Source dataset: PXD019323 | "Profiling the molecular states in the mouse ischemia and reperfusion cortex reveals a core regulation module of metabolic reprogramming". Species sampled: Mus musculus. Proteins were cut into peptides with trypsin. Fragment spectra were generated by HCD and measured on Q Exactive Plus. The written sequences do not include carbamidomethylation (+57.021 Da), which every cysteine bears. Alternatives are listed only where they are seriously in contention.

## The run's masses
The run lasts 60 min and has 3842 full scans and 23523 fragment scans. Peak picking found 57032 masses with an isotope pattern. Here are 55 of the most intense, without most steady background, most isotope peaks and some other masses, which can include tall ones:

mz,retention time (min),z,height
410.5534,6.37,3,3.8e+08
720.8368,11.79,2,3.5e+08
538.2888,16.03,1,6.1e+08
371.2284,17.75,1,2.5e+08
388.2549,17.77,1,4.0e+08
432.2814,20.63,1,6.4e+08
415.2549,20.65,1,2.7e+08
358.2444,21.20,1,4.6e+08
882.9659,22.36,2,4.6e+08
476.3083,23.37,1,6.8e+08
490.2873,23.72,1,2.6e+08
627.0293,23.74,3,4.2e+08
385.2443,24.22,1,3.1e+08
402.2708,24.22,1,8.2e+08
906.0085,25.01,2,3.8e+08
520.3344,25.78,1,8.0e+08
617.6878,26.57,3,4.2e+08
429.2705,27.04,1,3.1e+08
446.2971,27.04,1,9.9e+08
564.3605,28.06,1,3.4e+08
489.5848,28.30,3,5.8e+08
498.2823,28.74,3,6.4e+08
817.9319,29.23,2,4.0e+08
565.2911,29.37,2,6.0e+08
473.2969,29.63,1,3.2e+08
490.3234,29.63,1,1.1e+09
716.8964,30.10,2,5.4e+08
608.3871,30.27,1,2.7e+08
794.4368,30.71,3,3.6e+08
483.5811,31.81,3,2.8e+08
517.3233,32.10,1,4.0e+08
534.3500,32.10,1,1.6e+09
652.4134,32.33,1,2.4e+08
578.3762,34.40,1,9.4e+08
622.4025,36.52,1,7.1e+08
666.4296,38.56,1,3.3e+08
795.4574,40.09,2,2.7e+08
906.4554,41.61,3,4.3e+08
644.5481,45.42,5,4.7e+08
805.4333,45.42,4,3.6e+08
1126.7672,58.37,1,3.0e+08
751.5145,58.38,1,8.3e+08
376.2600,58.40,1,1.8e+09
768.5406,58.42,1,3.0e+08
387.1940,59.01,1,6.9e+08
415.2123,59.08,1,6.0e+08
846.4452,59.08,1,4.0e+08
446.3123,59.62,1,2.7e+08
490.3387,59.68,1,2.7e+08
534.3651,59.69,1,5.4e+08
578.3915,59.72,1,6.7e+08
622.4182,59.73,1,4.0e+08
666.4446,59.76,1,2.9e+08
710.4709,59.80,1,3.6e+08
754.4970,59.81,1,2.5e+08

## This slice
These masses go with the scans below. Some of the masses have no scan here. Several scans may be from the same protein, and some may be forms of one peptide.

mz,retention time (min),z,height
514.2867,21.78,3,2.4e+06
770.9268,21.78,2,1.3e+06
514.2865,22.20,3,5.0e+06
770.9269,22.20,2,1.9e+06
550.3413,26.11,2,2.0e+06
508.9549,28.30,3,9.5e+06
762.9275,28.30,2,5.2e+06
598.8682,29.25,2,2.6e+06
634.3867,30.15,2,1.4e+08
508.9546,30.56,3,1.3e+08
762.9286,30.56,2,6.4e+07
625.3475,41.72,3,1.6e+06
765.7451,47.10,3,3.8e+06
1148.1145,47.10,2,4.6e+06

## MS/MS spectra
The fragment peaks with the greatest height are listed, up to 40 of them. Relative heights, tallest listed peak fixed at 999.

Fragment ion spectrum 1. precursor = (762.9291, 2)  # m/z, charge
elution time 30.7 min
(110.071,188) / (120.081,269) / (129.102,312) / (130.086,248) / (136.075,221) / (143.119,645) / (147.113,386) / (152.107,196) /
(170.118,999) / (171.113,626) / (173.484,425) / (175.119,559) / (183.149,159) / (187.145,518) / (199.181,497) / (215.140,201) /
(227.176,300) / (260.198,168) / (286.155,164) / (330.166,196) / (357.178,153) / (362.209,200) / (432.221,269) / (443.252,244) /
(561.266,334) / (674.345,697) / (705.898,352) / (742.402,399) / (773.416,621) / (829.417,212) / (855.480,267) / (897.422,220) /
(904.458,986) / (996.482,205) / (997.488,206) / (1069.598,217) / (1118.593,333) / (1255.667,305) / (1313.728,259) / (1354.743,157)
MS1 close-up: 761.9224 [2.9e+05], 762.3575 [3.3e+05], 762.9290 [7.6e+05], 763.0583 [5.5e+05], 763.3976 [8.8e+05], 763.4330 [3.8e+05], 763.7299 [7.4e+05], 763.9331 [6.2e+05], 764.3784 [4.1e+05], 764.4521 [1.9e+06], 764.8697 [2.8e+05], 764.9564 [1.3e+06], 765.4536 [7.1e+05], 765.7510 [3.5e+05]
Top candidate: AVVGEK(hib)IMHDVIK (confidence 90%)
Source protein: Syntaxin-binding protein 1 (Stxbp1, O08599)
Ions assigned: H immonium 110.071 | y1-H2O 129.102 | y1-NH3 130.086 | a2 143.119 | y1 147.113 | b2 171.113 | y2 260.198 | y6 742.402 | y7 855.480 | y8 1069.598 | y10 1255.667 | y11 1354.743

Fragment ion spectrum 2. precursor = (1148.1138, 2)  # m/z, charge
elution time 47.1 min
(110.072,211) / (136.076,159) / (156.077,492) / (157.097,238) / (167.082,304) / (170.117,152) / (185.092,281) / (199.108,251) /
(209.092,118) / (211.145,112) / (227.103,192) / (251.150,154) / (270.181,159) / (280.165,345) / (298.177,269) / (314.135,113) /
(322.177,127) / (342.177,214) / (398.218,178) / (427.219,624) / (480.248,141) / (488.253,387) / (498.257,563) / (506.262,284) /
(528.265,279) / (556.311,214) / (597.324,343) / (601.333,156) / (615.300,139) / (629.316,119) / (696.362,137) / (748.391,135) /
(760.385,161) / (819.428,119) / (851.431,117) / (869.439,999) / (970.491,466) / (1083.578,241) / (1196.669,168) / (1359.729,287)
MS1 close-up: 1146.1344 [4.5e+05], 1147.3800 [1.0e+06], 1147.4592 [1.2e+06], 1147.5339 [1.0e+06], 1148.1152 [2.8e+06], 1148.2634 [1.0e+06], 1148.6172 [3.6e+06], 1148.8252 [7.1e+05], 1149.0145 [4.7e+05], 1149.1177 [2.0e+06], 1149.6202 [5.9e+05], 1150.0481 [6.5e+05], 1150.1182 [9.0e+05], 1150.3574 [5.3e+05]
Top candidate: EPLPSLEAVYLITPSEK(hib)SVH (confidence 40%)
Source protein: Syntaxin-binding protein 1 (Stxbp1, O08599), if the peptide is right
Ions assigned: H immonium 110.072 | Y immonium 136.076 | y1 156.077 | internal PS-CO 157.097 | internal PS-H2O 167.082 | internal PS 185.092 | a2 199.108 | b2-H2O 209.092 | internal PL 211.145 | b2 227.103 | internal LPS-H2O 280.165 | internal LPS 298.177 | internal PSE 314.135 | b3-H2O 322.177 | y3 342.177 | internal PSLE 427.219 | internal PSLEA 498.257 | b5-H2O 506.262 | internal PSEK(hib) 528.265 | y4 556.311 | internal PSLEAV 597.324 | internal PSEK(hib)S 615.300 | b7-H2O 748.391 | b8-H2O 819.428 | y7-H2O 851.431 | y7 869.439 | y8 970.491 | y9 1083.578 | y10 1196.669 | y11 1359.729

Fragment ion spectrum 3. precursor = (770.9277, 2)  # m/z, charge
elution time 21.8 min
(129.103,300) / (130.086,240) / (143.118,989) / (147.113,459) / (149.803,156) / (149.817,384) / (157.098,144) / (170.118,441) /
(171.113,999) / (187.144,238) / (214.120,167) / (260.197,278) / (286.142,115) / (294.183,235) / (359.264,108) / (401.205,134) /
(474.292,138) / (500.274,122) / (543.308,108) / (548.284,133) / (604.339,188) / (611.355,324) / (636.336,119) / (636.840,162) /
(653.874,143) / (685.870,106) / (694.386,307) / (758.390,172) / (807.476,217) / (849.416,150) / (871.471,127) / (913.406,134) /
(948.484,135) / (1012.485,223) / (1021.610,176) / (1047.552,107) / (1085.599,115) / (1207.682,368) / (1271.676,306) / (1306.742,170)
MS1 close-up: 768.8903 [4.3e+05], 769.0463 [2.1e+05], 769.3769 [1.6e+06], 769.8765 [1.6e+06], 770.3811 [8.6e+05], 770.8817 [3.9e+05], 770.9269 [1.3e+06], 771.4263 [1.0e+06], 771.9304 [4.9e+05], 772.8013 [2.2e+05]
Compared with scan 1, the neutral mass is about 16.00 Da heavier. Shared peaks include that scan's b2, y1 and y2. Moved by the same mass: that scan's y6 to 758.390, y7 to 871.471, y8 to 1085.599, y10 to 1271.676.
Top candidate: AVVGEK(hib)IM(ox)HDVIK (confidence 90%)
Source protein: Syntaxin-binding protein 1 (Stxbp1, O08599)
Ions assigned: y1-H2O 129.103 | y1-NH3 130.086 | a2 143.118 | y1 147.113 | internal VG 157.098 | b2 171.113 | y2 260.197 | internal VGE 286.142 | y3 359.264 | internal GEK(hib) 401.205 | y4 474.292 | internal VGEK(hib) 500.274 | y8^2+ 543.308 | y10-CH4SO^2+ 604.339 | y5 611.355 | y10^2+ 636.336 | y10^2+ isotope 636.840 | y11-CH4SO^2+ 653.874 | y11^2+ 685.870 | y6-CH4SO 694.386 | y6 758.390 | y7-CH4SO 807.476 | y7 871.471 | y8-CH4SO 1021.610 | y8 1085.599 | y10 1271.676 | y11-CH4SO 1306.742

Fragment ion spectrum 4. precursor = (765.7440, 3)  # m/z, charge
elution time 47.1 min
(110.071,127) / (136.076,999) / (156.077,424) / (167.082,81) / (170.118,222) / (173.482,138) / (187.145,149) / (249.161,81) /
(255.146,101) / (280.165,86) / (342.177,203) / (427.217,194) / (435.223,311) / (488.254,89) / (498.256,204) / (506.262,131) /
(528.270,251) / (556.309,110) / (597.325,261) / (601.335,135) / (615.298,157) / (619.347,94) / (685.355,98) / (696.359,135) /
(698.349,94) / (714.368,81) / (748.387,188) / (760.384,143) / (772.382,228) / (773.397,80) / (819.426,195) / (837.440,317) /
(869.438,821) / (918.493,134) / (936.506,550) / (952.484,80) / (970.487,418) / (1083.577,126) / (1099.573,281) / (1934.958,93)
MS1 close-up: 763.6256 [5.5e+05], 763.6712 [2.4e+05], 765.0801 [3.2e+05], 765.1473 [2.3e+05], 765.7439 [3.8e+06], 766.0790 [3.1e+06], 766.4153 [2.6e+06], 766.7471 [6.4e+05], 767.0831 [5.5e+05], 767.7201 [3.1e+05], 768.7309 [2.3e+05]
Top candidate: EPLPSLEAVYLITPSEK(hib)SVH (confidence 90%)
Source protein: Syntaxin-binding protein 1 (Stxbp1, O08599)
Ions assigned: H immonium 110.071 | Y immonium 136.076 | y1 156.077 | y2 255.146 | y3 342.177 | internal PSLE 427.217 | y7^2+ 435.223 | internal PSLEA 498.256 | b5-H2O 506.262 | internal PSEK(hib) 528.270 | y4 556.309 | internal PSLEAV 597.325 | internal PSEK(hib)S 615.298 | b6-H2O 619.347 | y5 685.355 | internal PSEK(hib)SV 714.368 | b7-H2O 748.387 | y6 772.382 | b8-H2O 819.426 | b8 837.440 | y7 869.438 | b9-H2O 918.493 | b9 936.506 | y8-H2O 952.484 | y8 970.487 | y9 1083.577 | b10 1099.573

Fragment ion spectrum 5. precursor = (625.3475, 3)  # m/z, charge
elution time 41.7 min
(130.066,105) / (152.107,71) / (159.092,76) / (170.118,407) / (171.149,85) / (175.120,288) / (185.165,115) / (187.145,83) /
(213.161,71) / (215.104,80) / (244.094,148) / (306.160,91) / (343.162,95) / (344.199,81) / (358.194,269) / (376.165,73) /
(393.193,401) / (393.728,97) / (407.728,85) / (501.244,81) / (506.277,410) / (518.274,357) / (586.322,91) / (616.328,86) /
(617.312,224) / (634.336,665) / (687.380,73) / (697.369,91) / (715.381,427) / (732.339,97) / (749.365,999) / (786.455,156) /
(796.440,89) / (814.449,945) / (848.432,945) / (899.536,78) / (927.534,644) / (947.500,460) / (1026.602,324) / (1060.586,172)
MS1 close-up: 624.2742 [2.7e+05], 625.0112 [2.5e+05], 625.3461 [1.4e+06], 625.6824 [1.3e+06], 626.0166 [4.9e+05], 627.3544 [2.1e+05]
Top candidate: KGEWK(hib)VLVVDQLSMR (confidence 90%)
Source protein: Syntaxin-binding protein 1 (Stxbp1, O08599)
Ions assigned: W immonium 159.092 | y1 175.120 | internal VL-CO 185.165 | internal VL 213.161 | internal VD 215.104 | internal DQ 244.094 | y2 306.160 | internal VDQ 343.162 | b5^2+ 358.194 | y3-NH3 376.165 | y3 393.193 | b6^2+ 407.728 | b4 501.244 | y4 506.277 | y5-H2O 616.328 | y5-NH3 617.312 | y5 634.336 | b5-H2O 697.369 | b5 715.381 | y6-NH3 732.339 | y6 749.365 | a6 786.455 | b6-H2O 796.440 | b6 814.449 | y7 848.432 | a7 899.536 | b7 927.534 | y8 947.500 | b8 1026.602 | y9 1060.586

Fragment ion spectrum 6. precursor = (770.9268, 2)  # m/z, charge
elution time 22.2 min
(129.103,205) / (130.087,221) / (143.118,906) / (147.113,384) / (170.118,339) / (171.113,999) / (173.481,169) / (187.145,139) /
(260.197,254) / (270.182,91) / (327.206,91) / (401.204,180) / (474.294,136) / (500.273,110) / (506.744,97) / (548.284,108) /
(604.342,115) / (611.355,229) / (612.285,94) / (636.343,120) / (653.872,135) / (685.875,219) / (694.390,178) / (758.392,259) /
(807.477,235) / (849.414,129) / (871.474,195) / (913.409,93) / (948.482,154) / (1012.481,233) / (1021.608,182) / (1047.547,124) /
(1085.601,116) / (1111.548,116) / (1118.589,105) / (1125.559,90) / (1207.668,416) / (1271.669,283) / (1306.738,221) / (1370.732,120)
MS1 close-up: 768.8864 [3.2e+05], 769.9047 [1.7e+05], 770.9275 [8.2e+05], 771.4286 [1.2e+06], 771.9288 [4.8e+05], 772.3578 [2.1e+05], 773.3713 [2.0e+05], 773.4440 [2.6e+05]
Same precursor as scan 3 and at about the same time. Shared peaks include that scan's y4, y5, y6, y7, y8, y10, y10^2+ and y11^2+.
Top candidate: AVVGEK(hib)IM(ox)HDVIK (confidence 90%)
Source protein: Syntaxin-binding protein 1 (Stxbp1, O08599)
Ions assigned: y1-H2O 129.103 | y1-NH3 130.087 | a2 143.118 | y1 147.113 | b2 171.113 | y2 260.197 | b3 270.182 | b4 327.206 | internal GEK(hib) 401.204 | y4 474.294 | internal VGEK(hib) 500.273 | y10-CH4SO^2+ 604.342 | y5 611.355 | y10^2+ 636.343 | y11-CH4SO^2+ 653.872 | y11^2+ 685.875 | y6-CH4SO 694.390 | y6 758.392 | y7-CH4SO 807.477 | y7 871.474 | y8-CH4SO 1021.608 | y8 1085.601 | b10-CH4SO 1118.589 | y10-CH4SO 1207.668 | y10 1271.669 | y11-CH4SO 1306.738 | y11 1370.732

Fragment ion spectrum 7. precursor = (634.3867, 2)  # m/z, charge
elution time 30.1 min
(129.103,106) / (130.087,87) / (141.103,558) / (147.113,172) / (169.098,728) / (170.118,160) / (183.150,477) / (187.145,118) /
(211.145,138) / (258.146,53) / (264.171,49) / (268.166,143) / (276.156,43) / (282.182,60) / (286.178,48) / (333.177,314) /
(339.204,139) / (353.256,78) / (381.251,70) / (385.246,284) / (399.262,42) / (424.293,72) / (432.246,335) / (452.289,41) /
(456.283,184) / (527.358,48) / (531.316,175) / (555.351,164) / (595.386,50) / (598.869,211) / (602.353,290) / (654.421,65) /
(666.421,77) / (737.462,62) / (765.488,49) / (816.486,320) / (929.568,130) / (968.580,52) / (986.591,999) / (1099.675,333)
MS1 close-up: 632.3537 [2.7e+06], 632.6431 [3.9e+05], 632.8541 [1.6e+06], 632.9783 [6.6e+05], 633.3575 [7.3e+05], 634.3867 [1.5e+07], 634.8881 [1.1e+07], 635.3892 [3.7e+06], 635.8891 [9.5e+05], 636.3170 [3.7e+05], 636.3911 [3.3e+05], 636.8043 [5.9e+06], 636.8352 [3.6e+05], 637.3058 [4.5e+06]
Top candidate: APIGLK(hib)AVVGEK (confidence 75%) or APLGLK(hib)AVVGEK (confidence 15%)
Mass alone cannot separate the I and L versions.
Source protein: Syntaxin-binding protein 1 (Stxbp1, O08599) (or a close relative)
Ions assigned under the best match: y1-H2O 129.103 | y1-NH3 130.087 | a2 141.103 | y1 147.113 | b2 169.098 | internal PI-CO 183.150 | internal PI 211.145 | y2-H2O 258.146 | b3-H2O 264.171 | internal PIG 268.166 | y2 276.156 | b3 282.182 | internal K(hib)A 286.178 | y3 333.177 | b4 339.204 | internal PIGL 381.251 | internal GLK(hib) 385.246 | internal LK(hib)A 399.262 | a5 424.293 | y4 432.246 | b5 452.289 | y8-H2O^2+ 456.283 | y5 531.316 | internal PIGLK(hib) 595.386 | y11^2+ 598.869 | y6 602.353 | b6 666.421 | b7 737.462 | y7 816.486 | y8 929.568 | y9-H2O 968.580 | y9 986.591 | y10 1099.675

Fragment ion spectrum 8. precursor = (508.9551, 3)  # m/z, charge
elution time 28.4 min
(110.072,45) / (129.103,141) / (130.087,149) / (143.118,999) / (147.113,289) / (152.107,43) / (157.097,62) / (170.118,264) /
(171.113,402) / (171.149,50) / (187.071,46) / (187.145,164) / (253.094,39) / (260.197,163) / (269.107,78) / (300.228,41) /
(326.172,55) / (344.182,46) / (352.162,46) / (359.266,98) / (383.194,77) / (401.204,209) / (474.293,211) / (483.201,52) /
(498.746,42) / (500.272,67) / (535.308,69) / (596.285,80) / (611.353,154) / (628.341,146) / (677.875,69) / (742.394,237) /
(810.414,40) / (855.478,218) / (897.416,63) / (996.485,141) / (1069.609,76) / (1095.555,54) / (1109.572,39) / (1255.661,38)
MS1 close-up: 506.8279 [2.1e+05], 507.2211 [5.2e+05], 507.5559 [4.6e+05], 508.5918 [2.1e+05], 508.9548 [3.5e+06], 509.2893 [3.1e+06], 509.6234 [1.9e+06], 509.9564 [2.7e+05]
Same neutral mass as scan 1, at another charge, but 2 min earlier. Shared peaks include scan 1's b2, y1, y2, y6, y7 and y8.
Top candidate: AVVGEK(hib)IMHDVIK (confidence 90%)
Source protein: Syntaxin-binding protein 1 (Stxbp1, O08599)
Ions assigned: H immonium 110.072 | y1-H2O 129.103 | y1-NH3 130.087 | a2 143.118 | y1 147.113 | internal VG 157.097 | b2 171.113 | internal GE 187.071 | internal HD 253.094 | y2 260.197 | internal MH 269.107 | internal EK(hib)-H2O 326.172 | internal EK(hib) 344.182 | internal HDV 352.162 | y3 359.266 | internal GEK(hib)-H2O 383.194 | internal GEK(hib) 401.204 | y4 474.293 | internal MHDV 483.201 | internal VGEK(hib) 500.272 | y8^2+ 535.308 | y5 611.353 | y10^2+ 628.341 | y11^2+ 677.875 | y6 742.394 | y7 855.478 | y8 1069.609

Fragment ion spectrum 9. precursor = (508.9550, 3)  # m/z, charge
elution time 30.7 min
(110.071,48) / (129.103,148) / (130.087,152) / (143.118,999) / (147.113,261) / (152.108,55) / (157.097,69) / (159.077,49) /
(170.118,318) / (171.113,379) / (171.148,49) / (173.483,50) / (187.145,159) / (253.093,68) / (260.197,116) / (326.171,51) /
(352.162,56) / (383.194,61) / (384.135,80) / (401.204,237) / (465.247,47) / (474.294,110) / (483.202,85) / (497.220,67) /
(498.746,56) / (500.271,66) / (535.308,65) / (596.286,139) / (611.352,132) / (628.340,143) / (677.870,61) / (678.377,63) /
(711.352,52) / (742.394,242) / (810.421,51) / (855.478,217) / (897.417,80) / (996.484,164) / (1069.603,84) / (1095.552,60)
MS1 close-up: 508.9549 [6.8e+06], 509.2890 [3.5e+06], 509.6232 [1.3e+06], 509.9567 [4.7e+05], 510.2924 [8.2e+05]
Same precursor as scan 8, but 2 min later. The peaks in common include scan 8's y4, y5, y6, y7, y8, y8^2+, y10^2+ and y11^2+.
Top candidate: AVVGEK(hib)IMHDVIK (confidence 90%)
Source protein: Syntaxin-binding protein 1 (Stxbp1, O08599)
Ions assigned: H immonium 110.071 | y1-H2O 129.103 | y1-NH3 130.087 | a2 143.118 | y1 147.113 | internal VG 157.097 | b2 171.113 | internal HD 253.093 | y2 260.197 | internal HDV 352.162 | internal GEK(hib)-H2O 383.194 | internal MHD 384.135 | internal GEK(hib) 401.204 | internal HDVI 465.247 | y4 474.294 | internal MHDV 483.202 | internal IMHD 497.220 | internal VGEK(hib) 500.271 | y8^2+ 535.308 | y5 611.352 | y10^2+ 628.340 | y11^2+ 677.870 | y11^2+ isotope 678.377 | y6 742.394 | y7 855.478 | y8 1069.603

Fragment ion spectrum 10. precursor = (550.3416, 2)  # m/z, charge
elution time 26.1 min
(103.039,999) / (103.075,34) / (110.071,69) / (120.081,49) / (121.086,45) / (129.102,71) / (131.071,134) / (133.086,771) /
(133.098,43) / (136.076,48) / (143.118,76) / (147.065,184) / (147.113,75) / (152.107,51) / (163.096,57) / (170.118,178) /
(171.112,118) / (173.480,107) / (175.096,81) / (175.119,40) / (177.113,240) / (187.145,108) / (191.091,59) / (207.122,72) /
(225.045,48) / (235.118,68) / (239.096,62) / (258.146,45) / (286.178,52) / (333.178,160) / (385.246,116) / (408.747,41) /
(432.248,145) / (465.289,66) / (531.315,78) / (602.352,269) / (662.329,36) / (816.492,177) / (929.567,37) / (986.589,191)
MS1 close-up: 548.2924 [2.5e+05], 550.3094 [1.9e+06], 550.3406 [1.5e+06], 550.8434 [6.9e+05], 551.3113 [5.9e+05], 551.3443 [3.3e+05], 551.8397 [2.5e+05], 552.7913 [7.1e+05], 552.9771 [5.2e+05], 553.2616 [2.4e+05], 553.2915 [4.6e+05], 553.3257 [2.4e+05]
Top candidate: IGLK(hib)AVVGEK (confidence 75%) or LGLK(hib)AVVGEK (confidence 15%)
Mass alone cannot separate the I and L versions.
Source protein: Syntaxin-binding protein 1 (Stxbp1, O08599) (or a close relative)
Ions assigned under the best match: y1-H2O 129.102 | a2 143.118 | y1 147.113 | b2 171.112 | y2-H2O 258.146 | y3 333.178 | internal GLK(hib) 385.246 | y7^2+ 408.747 | y4 432.248 | y8^2+ 465.289 | y5 531.315 | y6 602.352 | y7 816.492 | y8 929.567 | y9 986.589

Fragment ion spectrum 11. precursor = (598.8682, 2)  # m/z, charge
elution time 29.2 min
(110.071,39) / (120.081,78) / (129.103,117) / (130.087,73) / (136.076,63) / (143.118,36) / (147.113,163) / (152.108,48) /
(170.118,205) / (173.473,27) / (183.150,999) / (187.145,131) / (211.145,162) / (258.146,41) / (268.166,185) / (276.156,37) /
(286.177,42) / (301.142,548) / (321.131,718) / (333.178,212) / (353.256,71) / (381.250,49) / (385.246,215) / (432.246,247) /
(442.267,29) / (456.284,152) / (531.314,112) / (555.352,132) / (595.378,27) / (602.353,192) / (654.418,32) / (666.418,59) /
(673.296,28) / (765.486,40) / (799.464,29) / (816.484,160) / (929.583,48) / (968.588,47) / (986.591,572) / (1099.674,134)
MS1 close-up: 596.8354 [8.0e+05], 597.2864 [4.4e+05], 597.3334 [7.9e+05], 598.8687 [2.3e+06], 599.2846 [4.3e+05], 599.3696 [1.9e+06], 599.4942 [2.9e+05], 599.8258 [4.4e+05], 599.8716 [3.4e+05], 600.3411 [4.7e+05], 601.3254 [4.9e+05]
Top candidate: PIGLK(hib)AVVGEK (confidence 75%) or PLGLK(hib)AVVGEK (confidence 15%)
Mass alone cannot separate the I and L versions.
Source protein: Syntaxin-binding protein 1 (Stxbp1, O08599) (or a close relative)
Ions assigned under the best match: y1-H2O 129.103 | y1-NH3 130.087 | y1 147.113 | a2 183.150 | b2 211.145 | y2-H2O 258.146 | b3 268.166 | y2 276.156 | internal K(hib)A 286.177 | y3 333.178 | a4 353.256 | b4 381.250 | internal GLK(hib) 385.246 | y4 432.246 | y8-H2O^2+ 456.284 | y5 531.314 | b5 595.378 | y6 602.353 | b6 666.418 | b7 765.486 | y7-NH3 799.464 | y7 816.484 | y9-H2O 968.588 | y9 986.591 | y10 1099.674

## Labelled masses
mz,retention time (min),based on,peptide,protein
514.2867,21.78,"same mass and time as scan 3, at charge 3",AVVGEK(hib)IM(ox)HDVIK,Stxbp1
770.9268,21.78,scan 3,AVVGEK(hib)IM(ox)HDVIK,Stxbp1
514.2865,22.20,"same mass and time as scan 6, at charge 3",AVVGEK(hib)IM(ox)HDVIK,Stxbp1
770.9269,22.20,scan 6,AVVGEK(hib)IM(ox)HDVIK,Stxbp1
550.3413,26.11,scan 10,IGLK(hib)AVVGEK (I or L uncertain),Stxbp1 (or a close relative)
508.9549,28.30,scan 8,AVVGEK(hib)IMHDVIK,Stxbp1
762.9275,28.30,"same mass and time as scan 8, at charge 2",AVVGEK(hib)IMHDVIK,Stxbp1
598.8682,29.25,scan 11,PIGLK(hib)AVVGEK (I or L uncertain),Stxbp1 (or a close relative)
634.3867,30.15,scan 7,APIGLK(hib)AVVGEK (I or L uncertain),Stxbp1 (or a close relative)
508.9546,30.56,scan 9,AVVGEK(hib)IMHDVIK,Stxbp1
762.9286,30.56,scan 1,AVVGEK(hib)IMHDVIK,Stxbp1
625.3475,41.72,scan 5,KGEWK(hib)VLVVDQLSMR,Stxbp1
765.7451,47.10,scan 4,EPLPSLEAVYLITPSEK(hib)SVH,Stxbp1
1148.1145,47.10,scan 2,EPLPSLEAVYLITPSEK(hib)SVH (only a guess),"Stxbp1, if the peptide is right"

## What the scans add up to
- Scans 1, 3, 4, 5, 6, 7, 8, 9, 10 and 11: 6 peptides of Syntaxin-binding protein 1 (Stxbp1, O08599). These scans cover residues 2-20, 25-39 and 66-85 of its 594 residues. 3 of the peptides could also come from a close relative. Scan 2 may belong here too.